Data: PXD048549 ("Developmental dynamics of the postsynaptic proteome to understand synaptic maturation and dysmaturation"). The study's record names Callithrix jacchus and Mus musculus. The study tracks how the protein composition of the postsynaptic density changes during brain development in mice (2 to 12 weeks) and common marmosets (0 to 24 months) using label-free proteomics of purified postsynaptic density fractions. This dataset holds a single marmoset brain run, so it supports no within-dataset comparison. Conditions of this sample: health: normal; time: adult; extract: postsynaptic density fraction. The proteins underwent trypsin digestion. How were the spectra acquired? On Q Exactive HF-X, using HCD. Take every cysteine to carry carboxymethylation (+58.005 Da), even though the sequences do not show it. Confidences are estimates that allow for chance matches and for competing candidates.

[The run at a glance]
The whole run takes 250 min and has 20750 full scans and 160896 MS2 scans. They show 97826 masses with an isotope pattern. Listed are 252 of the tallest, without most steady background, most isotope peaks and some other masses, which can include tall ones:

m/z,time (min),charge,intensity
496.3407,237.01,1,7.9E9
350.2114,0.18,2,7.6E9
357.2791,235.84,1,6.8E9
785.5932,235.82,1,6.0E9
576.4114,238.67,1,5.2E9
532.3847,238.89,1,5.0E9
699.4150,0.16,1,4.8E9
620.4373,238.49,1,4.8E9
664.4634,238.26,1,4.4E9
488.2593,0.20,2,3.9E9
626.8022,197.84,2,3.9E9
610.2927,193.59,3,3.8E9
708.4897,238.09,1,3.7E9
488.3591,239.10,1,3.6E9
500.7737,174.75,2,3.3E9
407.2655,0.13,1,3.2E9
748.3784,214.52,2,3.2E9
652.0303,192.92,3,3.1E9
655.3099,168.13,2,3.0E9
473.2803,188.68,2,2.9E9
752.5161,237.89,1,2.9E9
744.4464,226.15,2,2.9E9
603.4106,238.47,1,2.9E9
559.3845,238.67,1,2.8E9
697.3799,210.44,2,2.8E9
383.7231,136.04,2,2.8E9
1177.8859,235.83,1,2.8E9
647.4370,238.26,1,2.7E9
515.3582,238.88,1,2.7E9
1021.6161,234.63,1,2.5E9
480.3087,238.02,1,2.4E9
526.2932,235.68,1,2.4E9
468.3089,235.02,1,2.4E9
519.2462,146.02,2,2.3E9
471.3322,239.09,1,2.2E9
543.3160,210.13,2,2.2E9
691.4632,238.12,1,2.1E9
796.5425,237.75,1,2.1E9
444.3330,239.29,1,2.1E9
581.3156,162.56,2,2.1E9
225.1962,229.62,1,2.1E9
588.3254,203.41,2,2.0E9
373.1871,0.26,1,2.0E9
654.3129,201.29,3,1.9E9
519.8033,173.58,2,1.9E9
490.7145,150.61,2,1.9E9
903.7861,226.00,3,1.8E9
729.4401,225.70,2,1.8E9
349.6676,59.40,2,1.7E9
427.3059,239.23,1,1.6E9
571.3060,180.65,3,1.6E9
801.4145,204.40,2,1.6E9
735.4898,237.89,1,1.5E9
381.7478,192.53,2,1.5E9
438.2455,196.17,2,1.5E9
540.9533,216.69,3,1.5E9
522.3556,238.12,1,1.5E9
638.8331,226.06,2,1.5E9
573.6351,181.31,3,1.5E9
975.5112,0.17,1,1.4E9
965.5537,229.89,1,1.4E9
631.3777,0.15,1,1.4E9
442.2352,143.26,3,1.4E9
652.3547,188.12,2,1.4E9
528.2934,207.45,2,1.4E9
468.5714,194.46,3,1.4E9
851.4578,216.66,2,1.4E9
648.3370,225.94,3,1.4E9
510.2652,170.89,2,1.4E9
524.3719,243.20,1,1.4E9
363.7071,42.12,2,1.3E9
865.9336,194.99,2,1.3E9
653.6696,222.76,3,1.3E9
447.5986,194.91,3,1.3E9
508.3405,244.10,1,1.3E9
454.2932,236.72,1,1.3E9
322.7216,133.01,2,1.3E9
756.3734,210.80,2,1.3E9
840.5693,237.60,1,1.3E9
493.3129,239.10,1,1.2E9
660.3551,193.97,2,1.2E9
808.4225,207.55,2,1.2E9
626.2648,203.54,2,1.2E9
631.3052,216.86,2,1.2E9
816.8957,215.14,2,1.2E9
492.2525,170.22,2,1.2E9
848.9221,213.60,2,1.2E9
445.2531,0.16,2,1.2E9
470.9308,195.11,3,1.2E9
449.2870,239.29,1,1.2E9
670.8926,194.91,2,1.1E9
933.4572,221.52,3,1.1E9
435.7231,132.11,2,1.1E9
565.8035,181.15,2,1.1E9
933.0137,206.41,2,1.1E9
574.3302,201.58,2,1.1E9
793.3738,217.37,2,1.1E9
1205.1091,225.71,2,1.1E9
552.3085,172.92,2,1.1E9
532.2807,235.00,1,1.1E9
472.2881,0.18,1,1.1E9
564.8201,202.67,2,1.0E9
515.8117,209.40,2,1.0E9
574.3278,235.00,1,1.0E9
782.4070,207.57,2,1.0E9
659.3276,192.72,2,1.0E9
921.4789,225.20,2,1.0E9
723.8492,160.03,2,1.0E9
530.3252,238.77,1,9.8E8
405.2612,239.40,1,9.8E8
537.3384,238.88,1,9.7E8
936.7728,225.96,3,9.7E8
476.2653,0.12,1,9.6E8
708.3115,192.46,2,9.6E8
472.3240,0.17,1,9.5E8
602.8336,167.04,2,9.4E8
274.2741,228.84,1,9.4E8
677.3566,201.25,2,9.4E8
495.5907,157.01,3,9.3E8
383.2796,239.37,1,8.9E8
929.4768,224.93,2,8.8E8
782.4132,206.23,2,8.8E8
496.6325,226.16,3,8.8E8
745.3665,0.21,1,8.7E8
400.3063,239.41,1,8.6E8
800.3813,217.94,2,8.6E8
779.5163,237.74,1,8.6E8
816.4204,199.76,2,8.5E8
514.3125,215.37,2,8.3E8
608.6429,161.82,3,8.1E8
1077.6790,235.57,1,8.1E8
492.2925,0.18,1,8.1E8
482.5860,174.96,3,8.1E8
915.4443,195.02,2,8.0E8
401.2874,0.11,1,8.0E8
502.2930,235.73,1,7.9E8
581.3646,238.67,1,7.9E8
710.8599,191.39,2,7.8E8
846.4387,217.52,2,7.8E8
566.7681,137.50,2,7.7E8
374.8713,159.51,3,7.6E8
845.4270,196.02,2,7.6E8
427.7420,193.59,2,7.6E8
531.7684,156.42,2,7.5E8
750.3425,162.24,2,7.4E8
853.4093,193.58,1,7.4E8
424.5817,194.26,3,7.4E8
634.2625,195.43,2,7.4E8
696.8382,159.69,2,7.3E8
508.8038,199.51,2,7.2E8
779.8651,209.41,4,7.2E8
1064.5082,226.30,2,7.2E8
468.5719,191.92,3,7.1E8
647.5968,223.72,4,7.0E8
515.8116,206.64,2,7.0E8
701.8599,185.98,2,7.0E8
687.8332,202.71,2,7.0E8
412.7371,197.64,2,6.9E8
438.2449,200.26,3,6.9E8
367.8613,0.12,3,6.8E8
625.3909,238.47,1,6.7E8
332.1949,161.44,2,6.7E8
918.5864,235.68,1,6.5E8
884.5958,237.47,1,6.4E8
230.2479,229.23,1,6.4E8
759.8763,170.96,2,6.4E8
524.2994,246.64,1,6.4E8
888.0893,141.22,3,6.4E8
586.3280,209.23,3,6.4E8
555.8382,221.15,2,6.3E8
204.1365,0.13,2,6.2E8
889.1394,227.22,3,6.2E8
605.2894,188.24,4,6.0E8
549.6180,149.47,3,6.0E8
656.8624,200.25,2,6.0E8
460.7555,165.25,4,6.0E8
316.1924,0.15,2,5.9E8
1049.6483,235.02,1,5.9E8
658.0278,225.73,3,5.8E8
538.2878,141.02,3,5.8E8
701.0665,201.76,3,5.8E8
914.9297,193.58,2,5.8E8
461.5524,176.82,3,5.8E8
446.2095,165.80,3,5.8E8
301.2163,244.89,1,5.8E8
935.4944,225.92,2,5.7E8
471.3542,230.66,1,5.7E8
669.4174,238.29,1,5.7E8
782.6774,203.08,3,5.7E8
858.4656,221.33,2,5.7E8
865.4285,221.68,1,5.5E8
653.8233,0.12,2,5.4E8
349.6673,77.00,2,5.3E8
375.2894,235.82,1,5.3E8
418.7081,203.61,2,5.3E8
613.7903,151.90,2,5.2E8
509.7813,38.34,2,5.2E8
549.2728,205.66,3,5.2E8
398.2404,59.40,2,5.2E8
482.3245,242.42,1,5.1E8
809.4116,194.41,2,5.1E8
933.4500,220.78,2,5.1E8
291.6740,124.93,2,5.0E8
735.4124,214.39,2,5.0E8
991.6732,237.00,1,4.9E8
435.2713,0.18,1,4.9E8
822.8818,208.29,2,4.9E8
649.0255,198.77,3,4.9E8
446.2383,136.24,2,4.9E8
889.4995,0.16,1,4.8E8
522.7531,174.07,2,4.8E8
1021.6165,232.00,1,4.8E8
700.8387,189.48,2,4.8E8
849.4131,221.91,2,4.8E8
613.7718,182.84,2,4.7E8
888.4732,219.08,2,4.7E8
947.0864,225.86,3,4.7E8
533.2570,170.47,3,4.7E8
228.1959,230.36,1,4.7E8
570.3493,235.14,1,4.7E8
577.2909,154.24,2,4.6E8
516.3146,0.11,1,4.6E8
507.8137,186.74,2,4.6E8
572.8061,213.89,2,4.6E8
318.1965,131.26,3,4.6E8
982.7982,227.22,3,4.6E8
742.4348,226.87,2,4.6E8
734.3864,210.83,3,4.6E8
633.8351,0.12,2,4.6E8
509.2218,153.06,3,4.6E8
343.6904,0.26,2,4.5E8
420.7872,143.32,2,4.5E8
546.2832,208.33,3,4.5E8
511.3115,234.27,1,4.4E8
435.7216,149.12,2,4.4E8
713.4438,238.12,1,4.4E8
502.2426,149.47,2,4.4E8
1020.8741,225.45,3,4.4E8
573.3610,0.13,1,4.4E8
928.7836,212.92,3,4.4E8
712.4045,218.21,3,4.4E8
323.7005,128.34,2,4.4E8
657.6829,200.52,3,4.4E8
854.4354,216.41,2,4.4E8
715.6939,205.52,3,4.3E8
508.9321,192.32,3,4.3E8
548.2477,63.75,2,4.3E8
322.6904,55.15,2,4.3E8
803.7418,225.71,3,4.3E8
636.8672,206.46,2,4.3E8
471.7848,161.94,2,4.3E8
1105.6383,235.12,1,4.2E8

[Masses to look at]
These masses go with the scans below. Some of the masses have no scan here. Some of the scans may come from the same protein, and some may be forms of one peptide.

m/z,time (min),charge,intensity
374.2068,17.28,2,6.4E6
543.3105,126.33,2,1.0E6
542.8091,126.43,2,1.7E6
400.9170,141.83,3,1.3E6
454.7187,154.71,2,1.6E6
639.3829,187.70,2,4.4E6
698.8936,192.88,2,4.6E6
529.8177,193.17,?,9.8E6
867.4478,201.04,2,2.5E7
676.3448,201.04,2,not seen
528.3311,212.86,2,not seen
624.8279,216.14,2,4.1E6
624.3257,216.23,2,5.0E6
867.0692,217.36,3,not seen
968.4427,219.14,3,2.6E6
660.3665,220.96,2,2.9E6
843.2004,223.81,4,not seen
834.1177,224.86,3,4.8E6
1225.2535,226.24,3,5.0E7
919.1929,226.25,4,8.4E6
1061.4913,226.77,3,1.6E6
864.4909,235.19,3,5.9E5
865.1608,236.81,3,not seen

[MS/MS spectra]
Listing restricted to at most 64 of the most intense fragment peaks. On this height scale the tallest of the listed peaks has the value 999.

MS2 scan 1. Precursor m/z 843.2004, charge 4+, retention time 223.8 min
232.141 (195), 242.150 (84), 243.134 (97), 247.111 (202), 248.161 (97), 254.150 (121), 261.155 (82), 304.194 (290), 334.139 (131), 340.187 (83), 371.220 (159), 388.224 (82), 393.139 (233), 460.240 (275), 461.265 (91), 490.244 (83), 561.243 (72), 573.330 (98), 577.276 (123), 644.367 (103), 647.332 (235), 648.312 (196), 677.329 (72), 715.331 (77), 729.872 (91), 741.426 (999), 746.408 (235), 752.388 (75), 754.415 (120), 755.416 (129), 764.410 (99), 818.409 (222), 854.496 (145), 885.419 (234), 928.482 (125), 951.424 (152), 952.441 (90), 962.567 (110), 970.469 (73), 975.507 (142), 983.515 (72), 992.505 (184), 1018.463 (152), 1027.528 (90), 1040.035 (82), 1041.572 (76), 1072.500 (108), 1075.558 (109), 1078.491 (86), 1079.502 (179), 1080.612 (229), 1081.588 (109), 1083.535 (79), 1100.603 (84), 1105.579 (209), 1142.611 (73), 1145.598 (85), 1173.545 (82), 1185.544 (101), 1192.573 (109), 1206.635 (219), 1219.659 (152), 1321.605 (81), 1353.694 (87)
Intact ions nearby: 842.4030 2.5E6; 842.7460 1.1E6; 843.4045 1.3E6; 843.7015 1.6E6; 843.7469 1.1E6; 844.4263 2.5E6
Assigned peaks:
* 232.141 = y2 +GR
* 573.330 = y5 +LLD
* 644.367 = y6 +A
* 741.426 = y7 +P
* 371.220 = y7++
* 854.496 = y8 +I
* 1080.612 = y10 +PE
* 647.332 = y17+++
* 1027.528 = y18++ +N
* 962.567 = b9
* 1219.659 = b11 +WA
* 1040.035 = b18++
* 1145.598 = b20++ +PN
* 340.187 = internal PEI
Leading candidate: VLLSLEHGLWAPNLHFHNPNPEIPALLDGR - probable
Likely co-fragmented peptide: GFEFTLM(ox)VVGESGLGK [z=2] - b3 334.139, y10 992.505, y12 1206.635, y13 1353.694

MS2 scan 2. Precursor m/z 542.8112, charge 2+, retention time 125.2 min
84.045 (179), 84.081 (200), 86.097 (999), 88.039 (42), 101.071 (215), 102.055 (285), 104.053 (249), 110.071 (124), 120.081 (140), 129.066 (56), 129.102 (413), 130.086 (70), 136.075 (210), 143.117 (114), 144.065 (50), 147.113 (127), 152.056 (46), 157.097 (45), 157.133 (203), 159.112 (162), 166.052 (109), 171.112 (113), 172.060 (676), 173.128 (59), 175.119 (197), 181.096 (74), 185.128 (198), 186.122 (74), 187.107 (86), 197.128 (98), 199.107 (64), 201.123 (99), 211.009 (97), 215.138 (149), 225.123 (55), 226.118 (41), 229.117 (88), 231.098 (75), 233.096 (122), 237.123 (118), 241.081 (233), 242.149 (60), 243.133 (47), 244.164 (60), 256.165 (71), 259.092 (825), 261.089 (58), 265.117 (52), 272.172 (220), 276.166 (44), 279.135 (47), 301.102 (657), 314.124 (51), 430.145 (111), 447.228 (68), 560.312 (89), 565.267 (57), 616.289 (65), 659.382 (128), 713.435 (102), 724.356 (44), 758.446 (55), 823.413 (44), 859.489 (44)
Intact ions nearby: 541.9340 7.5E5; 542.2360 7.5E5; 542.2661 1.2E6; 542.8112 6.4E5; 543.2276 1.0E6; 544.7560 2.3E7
Assigned peaks:
* 175.119 = y1 +R
* 447.228 = y4 +SQG
* 560.312 = y5 +L
* 659.382 = y6 +V
* 758.446 = y7 +V
* 859.489 = y8 +T
* 129.066 = b2 +GA
* 226.118 = b3 +P
* 101.071 = a2
* 84.045 = imm Q-NH3
* 86.097 = imm L/I
Leading candidate: GAPTVVLSQGR - confident

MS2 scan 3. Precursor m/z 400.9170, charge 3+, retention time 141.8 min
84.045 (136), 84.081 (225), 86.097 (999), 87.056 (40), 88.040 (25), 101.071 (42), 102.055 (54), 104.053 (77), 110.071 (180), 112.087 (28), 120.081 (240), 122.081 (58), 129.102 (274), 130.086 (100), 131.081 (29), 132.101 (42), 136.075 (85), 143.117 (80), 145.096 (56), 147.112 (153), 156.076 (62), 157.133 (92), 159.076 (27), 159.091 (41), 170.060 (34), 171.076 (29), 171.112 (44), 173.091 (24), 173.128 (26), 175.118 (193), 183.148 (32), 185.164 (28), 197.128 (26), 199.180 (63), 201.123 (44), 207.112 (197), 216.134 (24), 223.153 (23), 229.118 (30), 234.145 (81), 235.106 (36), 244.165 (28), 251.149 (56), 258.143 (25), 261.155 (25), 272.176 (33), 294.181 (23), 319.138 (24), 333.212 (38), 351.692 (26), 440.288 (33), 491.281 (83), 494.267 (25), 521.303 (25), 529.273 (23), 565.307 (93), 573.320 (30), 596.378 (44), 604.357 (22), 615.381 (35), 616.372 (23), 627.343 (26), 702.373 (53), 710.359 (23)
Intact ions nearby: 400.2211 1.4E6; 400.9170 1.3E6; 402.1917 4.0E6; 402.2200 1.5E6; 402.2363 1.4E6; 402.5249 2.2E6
Assigned peaks:
* 147.112 = y1 +K
* 234.145 = y2 +S
* 333.212 = y3 +V
* 491.281 = y5 +SA
* 596.378 = b6
* 130.086 = y1-NH3
* 216.134 = y2-H2O
* 129.102 = a2
* 258.143 = internal SAV
* 440.288 = internal KPTL
* 84.081 = imm K-NH3
* 86.097 = imm L/I
Leading candidate: GVKPTLISAVSK isolated at M+1 - likely

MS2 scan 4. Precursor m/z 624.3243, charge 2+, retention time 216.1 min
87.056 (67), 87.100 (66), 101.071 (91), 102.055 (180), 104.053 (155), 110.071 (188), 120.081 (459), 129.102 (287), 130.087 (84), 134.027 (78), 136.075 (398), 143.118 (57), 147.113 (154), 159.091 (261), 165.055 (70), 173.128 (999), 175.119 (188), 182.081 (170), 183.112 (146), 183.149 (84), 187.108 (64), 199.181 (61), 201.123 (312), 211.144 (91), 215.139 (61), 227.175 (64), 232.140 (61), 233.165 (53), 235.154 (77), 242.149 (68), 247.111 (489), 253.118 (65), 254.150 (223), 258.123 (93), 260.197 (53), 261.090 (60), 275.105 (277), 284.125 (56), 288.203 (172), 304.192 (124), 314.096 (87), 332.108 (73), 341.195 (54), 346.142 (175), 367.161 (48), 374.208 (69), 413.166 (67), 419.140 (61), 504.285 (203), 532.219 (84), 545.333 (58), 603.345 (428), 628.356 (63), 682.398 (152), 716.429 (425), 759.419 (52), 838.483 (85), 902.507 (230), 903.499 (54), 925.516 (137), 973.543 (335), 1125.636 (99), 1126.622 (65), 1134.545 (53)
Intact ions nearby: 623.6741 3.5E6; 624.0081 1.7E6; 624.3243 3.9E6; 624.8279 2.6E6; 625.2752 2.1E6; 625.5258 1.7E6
Assigned peaks:
* 175.119 = y1 +R
* 288.203 = y2 +L
* 603.345 = y5 +VSE
* 716.429 = y6 +L
* 902.507 = y7 +W
* 973.543 = y8 +A
* 275.105 = b2 +LC
* 346.142 = b3 +A
* 532.219 = b4 +W
* 247.111 = a2
* 419.140 = internal CAW
* 102.055 = imm E
* 159.091 = imm W
Leading candidate: LCAWLVSELR - confident

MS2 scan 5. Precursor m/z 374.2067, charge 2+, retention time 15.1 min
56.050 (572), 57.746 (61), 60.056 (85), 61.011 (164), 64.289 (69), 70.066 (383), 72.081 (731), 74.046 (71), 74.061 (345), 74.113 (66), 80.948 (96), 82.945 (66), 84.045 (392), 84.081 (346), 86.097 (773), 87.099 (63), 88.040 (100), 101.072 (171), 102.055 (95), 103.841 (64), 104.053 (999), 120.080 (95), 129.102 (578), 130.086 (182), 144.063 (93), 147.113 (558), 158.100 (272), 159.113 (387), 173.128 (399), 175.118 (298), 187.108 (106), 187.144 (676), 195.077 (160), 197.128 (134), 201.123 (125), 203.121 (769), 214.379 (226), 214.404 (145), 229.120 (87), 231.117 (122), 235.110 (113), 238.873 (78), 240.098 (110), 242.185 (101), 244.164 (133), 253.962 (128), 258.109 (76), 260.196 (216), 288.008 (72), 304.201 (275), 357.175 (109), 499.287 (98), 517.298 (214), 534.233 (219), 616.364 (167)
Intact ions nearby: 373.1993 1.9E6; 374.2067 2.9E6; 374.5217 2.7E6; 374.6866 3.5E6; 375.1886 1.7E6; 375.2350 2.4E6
Assigned peaks:
* 147.113 = y1 +K
* 260.196 = y2 +L
* 517.298 = y5 +DAA
* 616.364 = y6 +V
* 231.117 = b2 +MV
* 129.102 = y1-H2O
* 130.086 = y1-NH3
* 242.185 = y2-H2O
* 499.287 = y5-H2O
* 203.121 = a2
* 258.109 = internal DAA
* 357.175 = internal VDAA
* 72.081 = imm V
* 84.081 = imm K-NH3
* 86.097 = imm L/I
* 88.040 = imm D
* 104.053 = imm M
* 87.099 = imm L/I M+1
Leading candidate: MVDAALK - likely

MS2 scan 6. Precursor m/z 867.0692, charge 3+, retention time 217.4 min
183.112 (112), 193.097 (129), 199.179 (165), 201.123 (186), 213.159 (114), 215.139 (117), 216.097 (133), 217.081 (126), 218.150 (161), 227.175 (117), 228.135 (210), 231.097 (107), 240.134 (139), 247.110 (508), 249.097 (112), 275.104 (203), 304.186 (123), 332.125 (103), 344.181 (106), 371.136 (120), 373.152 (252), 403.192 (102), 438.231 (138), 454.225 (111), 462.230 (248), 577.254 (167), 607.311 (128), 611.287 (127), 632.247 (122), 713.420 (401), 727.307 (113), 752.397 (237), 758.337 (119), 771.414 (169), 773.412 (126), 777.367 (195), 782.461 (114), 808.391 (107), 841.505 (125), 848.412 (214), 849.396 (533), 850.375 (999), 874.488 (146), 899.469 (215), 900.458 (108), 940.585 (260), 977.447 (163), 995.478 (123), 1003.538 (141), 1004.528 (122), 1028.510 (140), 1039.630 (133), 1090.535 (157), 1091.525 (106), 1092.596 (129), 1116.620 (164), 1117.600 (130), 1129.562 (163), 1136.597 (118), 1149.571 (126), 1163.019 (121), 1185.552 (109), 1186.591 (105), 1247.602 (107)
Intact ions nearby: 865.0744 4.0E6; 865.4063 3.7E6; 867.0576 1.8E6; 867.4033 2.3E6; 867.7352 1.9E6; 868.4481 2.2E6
Assigned peaks:
* 462.230 = y5
* 577.254 = y6 +D
* 777.367 = y8 +SL
* 848.412 = y9 +A
* 977.447 = y10 +E
* 1090.535 = y11 +L
* 995.478 = y19++
* 1163.019 = y22++ +GYD
* 275.104 = b2 +LC
* 332.125 = b3 +G
* 1186.591 = y12-NH3
* 247.110 = a2
Leading candidate: LCGYDYGPHFQGILEASLDGNSGK - probable

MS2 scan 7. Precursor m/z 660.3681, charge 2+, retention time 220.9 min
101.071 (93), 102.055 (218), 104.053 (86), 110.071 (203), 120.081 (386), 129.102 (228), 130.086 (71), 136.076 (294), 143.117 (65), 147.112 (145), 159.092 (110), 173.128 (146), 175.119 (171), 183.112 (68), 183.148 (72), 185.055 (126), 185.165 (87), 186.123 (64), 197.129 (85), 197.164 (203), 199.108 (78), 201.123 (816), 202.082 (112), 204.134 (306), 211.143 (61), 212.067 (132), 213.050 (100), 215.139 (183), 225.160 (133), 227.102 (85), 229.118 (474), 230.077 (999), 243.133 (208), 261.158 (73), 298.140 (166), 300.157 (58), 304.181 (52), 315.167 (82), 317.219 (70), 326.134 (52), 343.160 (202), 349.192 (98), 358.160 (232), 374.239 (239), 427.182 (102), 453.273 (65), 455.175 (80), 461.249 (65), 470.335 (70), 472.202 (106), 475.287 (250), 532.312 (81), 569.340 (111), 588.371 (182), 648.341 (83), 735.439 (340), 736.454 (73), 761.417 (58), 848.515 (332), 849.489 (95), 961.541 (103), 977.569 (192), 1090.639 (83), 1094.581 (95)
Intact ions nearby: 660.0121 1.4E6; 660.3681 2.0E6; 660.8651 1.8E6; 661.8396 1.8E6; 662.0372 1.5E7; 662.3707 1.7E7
Assigned peaks:
* 147.112 = y1 +K
* 204.134 = y2 +G
* 317.219 = y3 +I
* 374.239 = y4 +G
* 475.287 = y5 +T
* 588.371 = y6 +L
* 735.439 = y7 +F
* 848.515 = y8 +L
* 977.569 = y9 +E
* 1090.639 = y10 +L
* 230.077 = b2 +DN
* 343.160 = b3 +L
* 472.202 = b4 +E
* 129.102 = y1-H2O
* 130.086 = y1-NH3
* 186.123 = y2-H2O
* 212.067 = b2-H2O
* 213.050 = b2-NH3
* 326.134 = b3-NH3
* 455.175 = b4-NH3
* 202.082 = a2
* 315.167 = a3
* 197.129 = internal LT-H2O
* 215.139 = internal LT
* 243.133 = internal LE
* 261.158 = internal LF
* 102.055 = imm E
* 120.081 = imm F
Leading candidate: DNLELFLTGIGK - probable

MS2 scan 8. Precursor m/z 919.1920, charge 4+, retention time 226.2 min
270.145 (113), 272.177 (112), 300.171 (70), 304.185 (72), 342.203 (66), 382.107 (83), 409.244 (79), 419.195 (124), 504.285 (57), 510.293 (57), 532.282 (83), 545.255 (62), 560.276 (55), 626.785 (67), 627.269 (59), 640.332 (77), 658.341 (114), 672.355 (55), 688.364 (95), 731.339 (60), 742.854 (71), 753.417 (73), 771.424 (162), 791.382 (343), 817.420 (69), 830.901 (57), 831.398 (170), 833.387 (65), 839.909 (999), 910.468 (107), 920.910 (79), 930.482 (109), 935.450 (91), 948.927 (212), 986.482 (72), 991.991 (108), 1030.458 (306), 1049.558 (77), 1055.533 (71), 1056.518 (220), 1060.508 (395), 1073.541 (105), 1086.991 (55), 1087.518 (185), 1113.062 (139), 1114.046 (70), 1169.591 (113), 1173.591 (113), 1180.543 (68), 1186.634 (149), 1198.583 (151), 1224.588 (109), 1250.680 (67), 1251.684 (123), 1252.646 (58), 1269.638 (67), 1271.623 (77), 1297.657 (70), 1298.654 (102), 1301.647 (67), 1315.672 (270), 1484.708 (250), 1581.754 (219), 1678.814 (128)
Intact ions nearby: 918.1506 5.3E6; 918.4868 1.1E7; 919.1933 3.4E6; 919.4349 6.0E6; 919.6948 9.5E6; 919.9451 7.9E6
Assigned peaks:
* 409.244 = y3 +YVK
* 510.293 = y4 +T
* 986.482 = y8
* 1087.518 = y9 +T
* 1224.588 = y10 +H
* 1484.708 = y12 +PY
* 742.854 = y12++
* 1581.754 = y13 +P
* 791.382 = y13++
* 1678.814 = y14 +P
* 839.909 = y14++
* 560.276 = y14+++
* 948.927 = y16++ +GC
* 1030.458 = y17++ +Y
* 1086.991 = y18++ +L
* 658.341 = b6
* 771.424 = b7 +L
* 1073.541 = b10 +STN
* 1186.634 = b11 +L
* 1315.672 = b12 +E
* 830.901 = y14-H2O++
* 831.398 = y14-NH3++
* 270.145 = b3-H2O
* 640.332 = b6-H2O
* 753.417 = b7-H2O
* 1055.533 = b10-H2O
* 1056.518 = b10-NH3
* 1169.591 = b11-NH3
* 1297.657 = b12-H2O
* 1298.654 = b12-NH3
* 272.177 = internal WL-CO
* 300.171 = internal WL
* 382.107 = internal YGC
Leading candidate: VSTIEQLSTNLEWLYGCPPPYHTFEEATYVK - confident

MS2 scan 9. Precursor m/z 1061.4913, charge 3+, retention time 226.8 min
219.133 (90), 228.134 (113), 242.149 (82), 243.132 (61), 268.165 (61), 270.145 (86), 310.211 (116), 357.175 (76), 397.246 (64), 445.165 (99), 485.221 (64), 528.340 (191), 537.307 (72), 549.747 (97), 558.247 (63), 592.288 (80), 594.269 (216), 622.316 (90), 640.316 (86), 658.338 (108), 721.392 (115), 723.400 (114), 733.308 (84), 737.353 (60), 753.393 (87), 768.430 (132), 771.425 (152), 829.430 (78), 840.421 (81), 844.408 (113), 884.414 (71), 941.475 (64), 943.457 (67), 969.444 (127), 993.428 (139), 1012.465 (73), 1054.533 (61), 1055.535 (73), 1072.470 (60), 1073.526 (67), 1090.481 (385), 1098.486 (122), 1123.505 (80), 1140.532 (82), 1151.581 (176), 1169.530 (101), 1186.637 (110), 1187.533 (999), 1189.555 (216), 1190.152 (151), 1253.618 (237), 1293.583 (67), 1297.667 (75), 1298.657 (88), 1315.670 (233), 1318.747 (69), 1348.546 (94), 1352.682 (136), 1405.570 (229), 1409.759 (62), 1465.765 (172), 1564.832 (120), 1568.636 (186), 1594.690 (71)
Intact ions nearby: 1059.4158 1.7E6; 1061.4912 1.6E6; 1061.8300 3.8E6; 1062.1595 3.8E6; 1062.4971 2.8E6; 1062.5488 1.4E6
Against scan 8, this peptide measures about 491.29 Da lighter. Recurring here: scan 8's b6, b7, b11 and b12. Shifted by that mass, divided by the ion's charge: that scan's y10 to 733.308 (y6 here), y12 to 993.428 (y8 here), y13 to 1090.481 (y9 here), y14 to 1187.533 (y10 here), y14++ to 594.269 (y10++ here).
Assigned peaks:
* 733.308 = y6
* 993.428 = y8 +PY
* 1090.481 = y9 +P
* 1187.533 = y10 +P
* 594.269 = y10++
* 1348.546 = y11 +C
* 1405.570 = y12 +G
* 1568.636 = y13 +Y
* 658.338 = b6
* 771.425 = b7 +L
* 1186.637 = b11
* 1315.670 = b12 +E
* 1072.470 = y9-H2O
* 1169.530 = y10-H2O
* 270.145 = b3-H2O
* 1055.535 = b10-H2O
* 1297.667 = b12-H2O
* 228.134 = internal NL
* 242.149 = internal QL
* 243.132 = internal IE
* 357.175 = internal NLE
* 592.288 = internal PPPYH
Leading candidate: VSTIEQLSTNLEWLYGCPPPYHTFEEA - probable

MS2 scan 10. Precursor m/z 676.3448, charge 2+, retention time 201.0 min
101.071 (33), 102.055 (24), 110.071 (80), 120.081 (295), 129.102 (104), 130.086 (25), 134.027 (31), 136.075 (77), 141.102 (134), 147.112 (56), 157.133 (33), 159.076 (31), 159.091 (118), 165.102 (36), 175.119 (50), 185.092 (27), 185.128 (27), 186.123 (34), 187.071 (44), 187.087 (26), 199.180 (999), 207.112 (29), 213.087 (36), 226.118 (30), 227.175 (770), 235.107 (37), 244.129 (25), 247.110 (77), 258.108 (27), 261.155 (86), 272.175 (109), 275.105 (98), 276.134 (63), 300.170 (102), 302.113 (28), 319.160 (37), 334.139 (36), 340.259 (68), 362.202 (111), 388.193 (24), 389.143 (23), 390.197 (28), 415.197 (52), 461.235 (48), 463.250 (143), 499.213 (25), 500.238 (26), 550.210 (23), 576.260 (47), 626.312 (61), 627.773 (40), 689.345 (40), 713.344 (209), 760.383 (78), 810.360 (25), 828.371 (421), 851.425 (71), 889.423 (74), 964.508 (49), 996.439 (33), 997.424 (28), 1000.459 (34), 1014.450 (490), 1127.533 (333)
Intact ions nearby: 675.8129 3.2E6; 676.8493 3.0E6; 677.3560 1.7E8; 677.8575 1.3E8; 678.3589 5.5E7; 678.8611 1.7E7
Assigned peaks: -
Leading candidate: no peptide assigned
Several fragments fit a peptide of similar m/z: DAFQEALDAAGDK [z=2] - y1 147.112, b2 187.071, y3 319.160, b3 334.139, y4 390.197, y5 461.235, y6 576.260, y7 689.345, y8 760.383, y9 889.423

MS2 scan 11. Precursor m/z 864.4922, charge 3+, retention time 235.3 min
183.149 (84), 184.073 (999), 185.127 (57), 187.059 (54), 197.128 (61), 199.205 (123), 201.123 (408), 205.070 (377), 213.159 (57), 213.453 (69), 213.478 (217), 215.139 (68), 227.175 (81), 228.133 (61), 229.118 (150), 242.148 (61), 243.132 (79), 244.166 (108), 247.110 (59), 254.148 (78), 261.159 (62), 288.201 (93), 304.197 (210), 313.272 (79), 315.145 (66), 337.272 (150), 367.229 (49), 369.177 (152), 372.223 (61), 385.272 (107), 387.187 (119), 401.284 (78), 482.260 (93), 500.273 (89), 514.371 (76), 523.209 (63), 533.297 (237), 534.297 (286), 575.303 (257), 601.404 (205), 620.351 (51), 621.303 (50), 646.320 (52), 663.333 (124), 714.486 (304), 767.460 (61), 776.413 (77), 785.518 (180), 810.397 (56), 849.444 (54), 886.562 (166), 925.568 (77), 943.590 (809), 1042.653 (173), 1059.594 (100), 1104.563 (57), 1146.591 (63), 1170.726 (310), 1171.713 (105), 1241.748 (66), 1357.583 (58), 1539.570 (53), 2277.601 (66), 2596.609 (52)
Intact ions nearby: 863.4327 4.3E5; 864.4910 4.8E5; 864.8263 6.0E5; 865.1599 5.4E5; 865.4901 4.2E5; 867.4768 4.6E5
Assigned peaks:
* 288.201 = y2 +IR
* 401.284 = y3 +L
* 514.371 = y4 +L
* 601.404 = y5 +S
* 714.486 = y6 +L
* 785.518 = y7 +A
* 886.562 = y8 +T
* 943.590 = y9 +G
* 1042.653 = y10 +V
* 1170.726 = y12 +GA
* 1241.748 = y13 +A
* 229.118 = b2 +DI
* 387.187 = b4 +GT
* 500.273 = b5 +L
* 663.333 = b6 +Y
* 776.413 = b7 +L
* 925.568 = y9-H2O
* 369.177 = b4-H2O
* 482.260 = b5-H2O
* 201.123 = a2
* 185.127 = internal AL
* 197.128 = internal TL-H2O
* 215.139 = internal TL
* 227.175 = internal LL
* 228.133 = internal GAV
* 261.159 = internal LF
* 315.145 = internal GAW
Leading candidate: DIGTLYLLFGAWAGAVGTALSLLIR - confident

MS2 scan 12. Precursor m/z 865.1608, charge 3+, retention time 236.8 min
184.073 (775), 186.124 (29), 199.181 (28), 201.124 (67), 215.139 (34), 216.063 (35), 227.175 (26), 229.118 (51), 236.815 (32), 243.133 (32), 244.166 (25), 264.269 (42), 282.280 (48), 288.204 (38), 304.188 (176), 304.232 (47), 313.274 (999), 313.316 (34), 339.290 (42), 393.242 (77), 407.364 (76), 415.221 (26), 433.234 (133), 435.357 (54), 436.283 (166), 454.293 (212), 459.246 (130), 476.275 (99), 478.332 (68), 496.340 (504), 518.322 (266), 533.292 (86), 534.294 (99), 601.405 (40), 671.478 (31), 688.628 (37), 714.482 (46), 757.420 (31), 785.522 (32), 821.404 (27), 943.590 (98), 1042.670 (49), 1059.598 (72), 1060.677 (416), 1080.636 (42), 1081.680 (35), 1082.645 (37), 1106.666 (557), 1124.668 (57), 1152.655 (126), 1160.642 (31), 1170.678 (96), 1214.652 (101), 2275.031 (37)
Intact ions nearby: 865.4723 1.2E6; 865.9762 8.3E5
Assigned peaks:
* 288.204 = y2 +IR
* 601.405 = y5 +SLL
* 714.482 = y6 +L
* 785.522 = y7 +A
* 943.590 = y9 +GT
* 1042.670 = y10 +V
* 229.118 = b2 +DI
* 201.124 = a2
Leading candidate: DIGTLYLLFGAWAGAVGTALSLLIR isolated at M+2 - likely

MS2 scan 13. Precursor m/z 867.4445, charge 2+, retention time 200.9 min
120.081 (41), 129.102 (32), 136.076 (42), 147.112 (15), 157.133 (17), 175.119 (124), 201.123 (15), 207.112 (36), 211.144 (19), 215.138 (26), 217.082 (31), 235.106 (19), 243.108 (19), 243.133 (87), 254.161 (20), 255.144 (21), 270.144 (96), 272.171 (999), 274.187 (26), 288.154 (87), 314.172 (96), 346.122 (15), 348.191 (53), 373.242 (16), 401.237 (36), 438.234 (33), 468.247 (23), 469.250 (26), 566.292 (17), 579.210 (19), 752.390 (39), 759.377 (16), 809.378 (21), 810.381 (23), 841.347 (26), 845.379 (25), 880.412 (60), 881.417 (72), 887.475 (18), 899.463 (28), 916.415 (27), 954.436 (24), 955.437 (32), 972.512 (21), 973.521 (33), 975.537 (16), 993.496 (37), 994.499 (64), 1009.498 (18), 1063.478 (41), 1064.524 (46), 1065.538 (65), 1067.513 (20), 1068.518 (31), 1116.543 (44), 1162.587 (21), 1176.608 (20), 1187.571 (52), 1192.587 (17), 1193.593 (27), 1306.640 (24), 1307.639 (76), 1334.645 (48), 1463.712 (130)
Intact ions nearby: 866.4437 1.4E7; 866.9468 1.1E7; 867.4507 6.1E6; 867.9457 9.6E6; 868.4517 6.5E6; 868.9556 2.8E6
Assigned peaks:
* 175.119 = y1 +R
* 274.187 = y2 +V
* 566.292 = y4 +YE
* 809.378 = y6 +NE
* 880.412 = y7 +A
* 993.496 = y8 +I
* 1064.524 = y9 +A
* 1192.587 = y10 +Q
* 1306.640 = y11 +N
* 243.133 = b2 +IE
* 314.172 = b3 +A
* 215.138 = a2
* 136.076 = imm Y
* 810.381 = y6 M+1
* 881.417 = y7 M+1
* 994.499 = y8 M+1
* 1193.593 = y10 M+1
* 1307.639 = y11 M+1
Leading candidate: IEAINQAIANEYEVR isolated at M+1 - possible; or IEAIN(deam)QAIANEYEVR - unlikely

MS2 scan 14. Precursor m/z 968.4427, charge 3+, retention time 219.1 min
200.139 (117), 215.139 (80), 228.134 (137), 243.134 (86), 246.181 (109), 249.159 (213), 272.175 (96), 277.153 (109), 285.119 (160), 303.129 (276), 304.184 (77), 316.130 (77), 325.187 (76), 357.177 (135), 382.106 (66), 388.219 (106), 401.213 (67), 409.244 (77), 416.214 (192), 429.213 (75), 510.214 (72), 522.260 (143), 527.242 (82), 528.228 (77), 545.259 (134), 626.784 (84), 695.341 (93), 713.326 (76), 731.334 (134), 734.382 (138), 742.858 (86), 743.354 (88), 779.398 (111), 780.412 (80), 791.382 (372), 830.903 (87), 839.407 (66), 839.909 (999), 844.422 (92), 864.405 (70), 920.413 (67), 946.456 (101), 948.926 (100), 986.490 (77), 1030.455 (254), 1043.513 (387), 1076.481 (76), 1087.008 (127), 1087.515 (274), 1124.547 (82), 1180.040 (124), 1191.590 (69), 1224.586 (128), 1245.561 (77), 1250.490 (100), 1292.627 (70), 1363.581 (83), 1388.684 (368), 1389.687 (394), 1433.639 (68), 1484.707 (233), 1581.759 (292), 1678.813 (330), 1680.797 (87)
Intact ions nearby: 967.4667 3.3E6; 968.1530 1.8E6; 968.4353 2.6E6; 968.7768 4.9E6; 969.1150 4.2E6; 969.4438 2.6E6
Relative to scan 8, the neutral mass is about 770.43 Da lighter. Shared peaks include that scan's y12++, y13, y13++, y14, y14++, y16++, y17++ and y18++.
Assigned peaks:
* 246.181 = y2 +VK
* 409.244 = y3 +Y
* 839.407 = y7
* 986.490 = y8 +F
* 1224.586 = y10 +HT
* 1484.707 = y12 +PY
* 742.858 = y12++
* 1581.759 = y13 +P
* 791.382 = y13++
* 1678.813 = y14 +P
* 839.909 = y14++
* 920.413 = y15++ +C
* 948.926 = y16++ +G
* 1030.455 = y17++ +Y
* 1087.008 = y18++ +L
* 1180.040 = y19++ +W
* 303.129 = b3 +STN
* 416.214 = b4 +L
* 545.259 = b5 +E
* 731.334 = b6 +W
* 844.422 = b7 +L
* 830.903 = y14-H2O++
* 285.119 = b3-H2O
* 527.242 = b5-H2O
* 528.228 = b5-NH3
* 713.326 = b6-H2O
* 388.219 = a4
* 200.139 = internal NL-CO
* 215.139 = internal LE-CO
* 228.134 = internal NL
* 243.134 = internal LE
* 249.159 = internal LY-CO
* 277.153 = internal LY
* 316.130 = internal EW
* 357.177 = internal NLE
* 382.106 = internal YGC
* 429.213 = internal LEW
* 743.354 = internal PPYHTF
* 1087.515 = y18++ M+1
Leading candidate: STNLEWLYGCPPPYHTFEEATYVK - confident

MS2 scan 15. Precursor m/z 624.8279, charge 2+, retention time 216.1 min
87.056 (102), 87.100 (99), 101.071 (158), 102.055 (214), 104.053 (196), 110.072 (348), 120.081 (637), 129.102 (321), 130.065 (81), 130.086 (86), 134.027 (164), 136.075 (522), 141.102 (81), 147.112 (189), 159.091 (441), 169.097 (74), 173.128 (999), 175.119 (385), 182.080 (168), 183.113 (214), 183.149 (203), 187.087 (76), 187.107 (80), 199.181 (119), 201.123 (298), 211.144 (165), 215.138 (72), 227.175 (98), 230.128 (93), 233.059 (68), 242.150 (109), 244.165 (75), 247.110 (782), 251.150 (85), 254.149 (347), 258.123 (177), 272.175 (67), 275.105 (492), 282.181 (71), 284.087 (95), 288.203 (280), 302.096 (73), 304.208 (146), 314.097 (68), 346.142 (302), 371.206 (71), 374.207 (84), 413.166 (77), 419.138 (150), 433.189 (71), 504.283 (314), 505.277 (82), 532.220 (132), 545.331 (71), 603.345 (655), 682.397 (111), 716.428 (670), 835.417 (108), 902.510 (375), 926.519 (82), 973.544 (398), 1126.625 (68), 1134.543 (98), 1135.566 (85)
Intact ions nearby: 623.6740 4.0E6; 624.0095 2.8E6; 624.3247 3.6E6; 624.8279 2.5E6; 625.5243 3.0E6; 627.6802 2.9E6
Assigned peaks:
* 175.119 = y1 +R
* 288.203 = y2 +L
* 603.345 = y5 +VSE
* 716.428 = y6 +L
* 902.510 = y7 +W
* 973.544 = y8 +A
* 275.105 = b2 +LC
* 346.142 = b3 +A
* 532.220 = b4 +W
* 247.110 = a2
* 371.206 = internal AWL
* 419.138 = internal CAW
* 102.055 = imm E
* 159.091 = imm W
Leading candidate: LCAWLVSELR isolated at M+1 - confident

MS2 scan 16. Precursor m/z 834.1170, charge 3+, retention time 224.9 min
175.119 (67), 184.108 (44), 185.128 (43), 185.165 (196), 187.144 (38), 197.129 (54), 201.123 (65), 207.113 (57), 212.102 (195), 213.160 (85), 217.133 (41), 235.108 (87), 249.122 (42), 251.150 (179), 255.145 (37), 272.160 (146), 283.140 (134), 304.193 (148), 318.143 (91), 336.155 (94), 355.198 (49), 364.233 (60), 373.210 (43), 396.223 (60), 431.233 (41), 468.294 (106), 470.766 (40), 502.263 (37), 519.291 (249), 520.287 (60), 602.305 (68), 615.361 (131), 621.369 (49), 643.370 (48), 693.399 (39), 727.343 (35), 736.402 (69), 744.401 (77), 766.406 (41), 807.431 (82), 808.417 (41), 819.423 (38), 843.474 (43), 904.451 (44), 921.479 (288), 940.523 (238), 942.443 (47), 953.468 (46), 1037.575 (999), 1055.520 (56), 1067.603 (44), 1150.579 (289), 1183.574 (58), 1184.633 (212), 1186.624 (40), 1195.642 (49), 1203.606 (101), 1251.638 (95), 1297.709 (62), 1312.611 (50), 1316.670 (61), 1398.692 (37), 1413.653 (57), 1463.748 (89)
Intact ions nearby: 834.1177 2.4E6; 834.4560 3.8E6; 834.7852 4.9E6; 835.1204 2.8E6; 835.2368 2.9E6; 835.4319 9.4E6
Assigned peaks:
* 175.119 = y1 +R
* 468.294 = y4 +PVP
* 615.361 = y5 +F
* 744.401 = y6 +E
* 843.474 = y7 +V
* 940.523 = y8 +P
* 470.766 = y8++
* 1037.575 = y9 +P
* 519.291 = y9++
* 1184.633 = y10 +F
* 1297.709 = y11 +L
* 251.150 = b2 +LH
* 364.233 = b3 +L
* 621.369 = b6 +SGI
* 736.402 = b7 +D
* 807.431 = b8 +A
* 921.479 = b9 +N
* 1203.606 = b12 +PNA
* 602.305 = b12++
* 1463.748 = b14 +LF
* 255.145 = y2-NH3
* 217.133 = b4-H2O++
* 904.451 = b9-NH3
* 184.108 = internal NP-CO
* 185.128 = internal AL
* 197.129 = internal PV
* 201.123 = internal LS
* 212.102 = internal NP
* 283.140 = internal ANP
* 396.223 = internal PNAL
Leading candidate: LHLSGIDANPNALFPPVEFPVPR - confident

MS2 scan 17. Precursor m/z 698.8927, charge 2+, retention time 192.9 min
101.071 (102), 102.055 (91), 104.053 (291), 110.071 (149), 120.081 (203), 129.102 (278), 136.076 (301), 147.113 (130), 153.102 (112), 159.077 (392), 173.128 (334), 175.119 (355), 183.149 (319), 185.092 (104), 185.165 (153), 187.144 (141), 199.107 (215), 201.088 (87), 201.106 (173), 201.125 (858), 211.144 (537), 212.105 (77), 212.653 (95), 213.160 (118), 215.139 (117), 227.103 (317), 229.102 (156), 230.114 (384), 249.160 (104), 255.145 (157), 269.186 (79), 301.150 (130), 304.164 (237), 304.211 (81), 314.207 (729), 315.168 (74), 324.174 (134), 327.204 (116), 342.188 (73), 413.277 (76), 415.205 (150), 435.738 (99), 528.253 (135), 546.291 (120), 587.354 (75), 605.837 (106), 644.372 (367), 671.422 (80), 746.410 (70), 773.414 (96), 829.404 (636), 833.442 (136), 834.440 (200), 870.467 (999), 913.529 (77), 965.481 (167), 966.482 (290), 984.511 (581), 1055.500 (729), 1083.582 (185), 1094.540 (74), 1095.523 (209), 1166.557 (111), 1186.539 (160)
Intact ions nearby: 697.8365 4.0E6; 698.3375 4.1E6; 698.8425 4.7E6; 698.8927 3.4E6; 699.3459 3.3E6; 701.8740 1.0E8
Assigned peaks:
* 175.119 = y1 +R
* 587.354 = y5
* 644.372 = y6 +G
* 773.414 = y7 +E
* 870.467 = y8 +P
* 435.738 = y8++
* 984.511 = y9 +N
* 1083.582 = y10 +V
* 201.125 = b2 +SL
* 314.207 = b3 +L
* 413.277 = b4 +V
* 173.128 = a2
* 327.204 = internal LVN
* 102.055 = imm E
Leading candidate: SLLVNPEGPTLTR - confident
Likely co-fragmented peptide: TGAAEMSSILEER [z=2] - b2 159.077, b3 230.114, b4 301.150, y2 304.164, y4 546.291, y7 833.442

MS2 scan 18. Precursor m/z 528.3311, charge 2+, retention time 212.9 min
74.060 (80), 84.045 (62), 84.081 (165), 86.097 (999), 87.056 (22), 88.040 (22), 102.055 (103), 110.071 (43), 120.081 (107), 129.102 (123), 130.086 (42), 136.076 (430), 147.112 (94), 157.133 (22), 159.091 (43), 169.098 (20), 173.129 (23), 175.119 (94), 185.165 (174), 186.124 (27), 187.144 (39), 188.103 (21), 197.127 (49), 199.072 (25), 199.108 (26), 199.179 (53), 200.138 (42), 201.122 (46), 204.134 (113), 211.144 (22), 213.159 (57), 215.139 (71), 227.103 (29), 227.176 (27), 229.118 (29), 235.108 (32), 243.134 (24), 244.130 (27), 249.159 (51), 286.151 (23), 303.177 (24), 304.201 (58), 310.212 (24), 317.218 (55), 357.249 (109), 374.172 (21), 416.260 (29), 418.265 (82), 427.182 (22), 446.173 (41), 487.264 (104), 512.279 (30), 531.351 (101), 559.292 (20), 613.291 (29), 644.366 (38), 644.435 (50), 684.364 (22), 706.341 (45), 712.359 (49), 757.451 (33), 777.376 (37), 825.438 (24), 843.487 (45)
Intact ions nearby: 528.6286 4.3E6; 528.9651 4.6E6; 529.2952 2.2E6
Assigned peaks:
* 147.112 = y1 +K
* 357.249 = y3 +PL
* 843.487 = y7
* 213.159 = b2 +VL
* 129.102 = y1-H2O
* 130.086 = y1-NH3
* 185.165 = a2
* 374.172 = internal LEM
* 84.045 = imm E-H2O
* 84.081 = imm K-NH3
* 86.097 = imm L/I
* 102.055 = imm E
Leading candidate: VLEMLLPLK - probable
Likely co-fragmented peptide: KDFVSEAYLITLGK [z=3] - y2 204.134, b2 244.130, y3 317.218, y4 418.265, y5 531.351, y6 644.435, b6 706.341, b7 777.376

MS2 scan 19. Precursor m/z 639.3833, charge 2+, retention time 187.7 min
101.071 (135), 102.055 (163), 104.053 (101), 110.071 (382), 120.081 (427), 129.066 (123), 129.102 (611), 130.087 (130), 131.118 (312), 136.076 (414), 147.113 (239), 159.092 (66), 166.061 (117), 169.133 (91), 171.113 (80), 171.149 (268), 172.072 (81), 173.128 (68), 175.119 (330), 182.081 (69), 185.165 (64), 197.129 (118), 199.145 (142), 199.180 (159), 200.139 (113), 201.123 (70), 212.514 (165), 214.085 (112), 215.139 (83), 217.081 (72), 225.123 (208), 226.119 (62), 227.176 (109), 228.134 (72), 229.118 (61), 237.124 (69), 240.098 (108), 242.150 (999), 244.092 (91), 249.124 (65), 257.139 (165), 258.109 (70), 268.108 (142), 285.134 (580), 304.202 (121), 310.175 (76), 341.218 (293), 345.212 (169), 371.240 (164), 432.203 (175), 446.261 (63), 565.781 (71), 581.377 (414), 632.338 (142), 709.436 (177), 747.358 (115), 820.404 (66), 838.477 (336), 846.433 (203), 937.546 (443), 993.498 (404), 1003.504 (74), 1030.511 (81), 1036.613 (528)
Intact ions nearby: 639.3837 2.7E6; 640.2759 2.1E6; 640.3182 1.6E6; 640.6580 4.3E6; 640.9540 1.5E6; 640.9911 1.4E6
Assigned peaks:
* 175.119 = y1 +R
* 371.240 = y3 +PV
* 581.377 = y5 +PL
* 709.436 = y6 +Q
* 838.477 = y7 +E
* 937.546 = y8 +V
* 1036.613 = y9 +V
* 242.150 = b2 +LQ
* 341.218 = b3 +V
* 225.123 = b2-NH3
* 101.071 = imm Q
* 102.055 = imm E
Leading candidate: LQVVEQPLPVR - confident

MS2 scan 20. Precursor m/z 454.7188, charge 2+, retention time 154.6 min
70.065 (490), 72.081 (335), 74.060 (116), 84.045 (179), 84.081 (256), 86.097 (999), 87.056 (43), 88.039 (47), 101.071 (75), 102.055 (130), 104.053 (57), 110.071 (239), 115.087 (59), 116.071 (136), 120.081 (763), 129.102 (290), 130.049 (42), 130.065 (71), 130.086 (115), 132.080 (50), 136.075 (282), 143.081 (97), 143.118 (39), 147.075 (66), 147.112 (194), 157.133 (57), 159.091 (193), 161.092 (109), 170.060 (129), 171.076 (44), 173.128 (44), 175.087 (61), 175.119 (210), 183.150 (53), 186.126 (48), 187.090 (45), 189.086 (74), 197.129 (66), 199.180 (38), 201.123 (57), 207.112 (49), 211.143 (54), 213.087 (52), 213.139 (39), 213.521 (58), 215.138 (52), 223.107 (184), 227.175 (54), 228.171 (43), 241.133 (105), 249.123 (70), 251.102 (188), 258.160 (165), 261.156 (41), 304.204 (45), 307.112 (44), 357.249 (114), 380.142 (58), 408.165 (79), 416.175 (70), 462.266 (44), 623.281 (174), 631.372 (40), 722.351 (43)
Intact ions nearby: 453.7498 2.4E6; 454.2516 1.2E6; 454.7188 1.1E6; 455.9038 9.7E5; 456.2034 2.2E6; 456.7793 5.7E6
Assigned peaks:
* 175.119 = y1 +R
* 462.266 = y4 +SSL
* 623.281 = y5 +C
* 722.351 = y6 +V
* 258.160 = a2
* 72.081 = imm V
* 86.097 = imm L/I
* 159.091 = imm W
Leading candidate: WVCSSLR - probable

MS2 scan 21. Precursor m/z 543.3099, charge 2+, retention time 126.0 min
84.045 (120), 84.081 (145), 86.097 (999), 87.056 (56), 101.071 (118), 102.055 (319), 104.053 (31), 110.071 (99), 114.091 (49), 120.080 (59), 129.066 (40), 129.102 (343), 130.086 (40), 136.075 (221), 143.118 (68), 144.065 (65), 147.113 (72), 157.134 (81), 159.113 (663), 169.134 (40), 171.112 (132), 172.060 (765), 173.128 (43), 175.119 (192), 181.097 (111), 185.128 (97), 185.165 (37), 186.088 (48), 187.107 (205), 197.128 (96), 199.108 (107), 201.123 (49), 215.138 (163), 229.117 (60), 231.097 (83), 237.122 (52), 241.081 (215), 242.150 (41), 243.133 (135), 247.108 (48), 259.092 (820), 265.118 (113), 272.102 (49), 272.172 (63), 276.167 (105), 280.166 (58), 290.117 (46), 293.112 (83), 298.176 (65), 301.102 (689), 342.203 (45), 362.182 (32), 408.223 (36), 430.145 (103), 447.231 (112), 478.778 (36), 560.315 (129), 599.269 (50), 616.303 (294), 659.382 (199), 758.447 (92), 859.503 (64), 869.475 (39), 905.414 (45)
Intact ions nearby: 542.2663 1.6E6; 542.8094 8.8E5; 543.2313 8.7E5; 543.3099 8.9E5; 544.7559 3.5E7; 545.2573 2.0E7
Assigned peaks:
* 175.119 = y1 +R
* 447.231 = y4 +SQG
* 560.315 = y5 +L
* 659.382 = y6 +V
* 758.447 = y7 +V
* 859.503 = y8 +T
* 478.778 = y9++ +P
* 129.066 = b2 +GA
* 408.223 = b5-H2O
* 101.071 = a2
* 280.166 = internal PTV-H2O
* 298.176 = internal PTV
* 84.045 = imm Q-NH3
* 86.097 = imm L/I
Leading candidate: GAPTVVLSQGR isolated at M+1 - probable

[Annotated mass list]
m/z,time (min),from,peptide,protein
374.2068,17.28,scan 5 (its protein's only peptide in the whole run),MVDAALK (uncertain),"WSCD2, if the peptide is right (rests on one peptide)"
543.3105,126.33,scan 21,GAPTVVLSQGR isolated at M+1,DPYSL4
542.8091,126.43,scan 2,GAPTVVLSQGR,DPYSL4
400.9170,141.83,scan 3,GVKPTLISAVSK isolated at M+1 (uncertain),"FASN, if the peptide is right"
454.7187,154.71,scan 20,WVCSSLR,FASN
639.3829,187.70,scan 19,LQVVEQPLPVR,FASN
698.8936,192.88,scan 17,SLLVNPEGPTLTR,FASN
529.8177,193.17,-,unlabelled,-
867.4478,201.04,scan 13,IEAINQAIANEYEVR isolated at M+1 (modification uncertain),FAM98A
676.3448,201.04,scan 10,unlabelled,-
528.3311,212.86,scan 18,VLEMLLPLK,FASN
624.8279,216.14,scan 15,LCAWLVSELR isolated at M+1,FAM98A
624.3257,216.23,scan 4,LCAWLVSELR,FAM98A
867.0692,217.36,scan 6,LCGYDYGPHFQGILEASLDGNSGK,FASN
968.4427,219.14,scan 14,STNLEWLYGCPPPYHTFEEATYVK,COX1
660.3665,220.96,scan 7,DNLELFLTGIGK,FASN
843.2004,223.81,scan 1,VLLSLEHGLWAPNLHFHNPNPEIPALLDGR,FASN
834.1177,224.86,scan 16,LHLSGIDANPNALFPPVEFPVPR,FASN
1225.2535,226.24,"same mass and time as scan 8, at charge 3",VSTIEQLSTNLEWLYGCPPPYHTFEEATYVK,COX1
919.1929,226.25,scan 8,VSTIEQLSTNLEWLYGCPPPYHTFEEATYVK,COX1
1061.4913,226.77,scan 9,VSTIEQLSTNLEWLYGCPPPYHTFEEA,COX1
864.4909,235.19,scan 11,DIGTLYLLFGAWAGAVGTALSLLIR,COX1
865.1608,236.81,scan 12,DIGTLYLLFGAWAGAVGTALSLLIR isolated at M+2 (uncertain),"COX1, if the peptide is right"

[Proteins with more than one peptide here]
- Scans 1, 6, 7, 16, 17, 18, 19 and 20: 8 peptides of Fatty acid synthase (FASN, A0A8I3WB95). These scans cover residues 456-496, 903-937, 1108-1131, 1657-1663, 2328-2340 and 2490-2498 of its 2618 residues. Scan 3 may belong here too.
- Scans 4, 13 and 15: 2 peptides of Family with sequence similarity 98 member A (FAM98A, U3EAA8). These scans cover residues 45-54 and 204-218 of its 516 residues.
- Scans 8, 9, 11 and 14: 4 peptides of Cytochrome c oxidase subunit 1 (COX1, E1CJB1). These scans cover residues 14-38 and 482-512 of its 518 residues. Scan 12 may belong here too.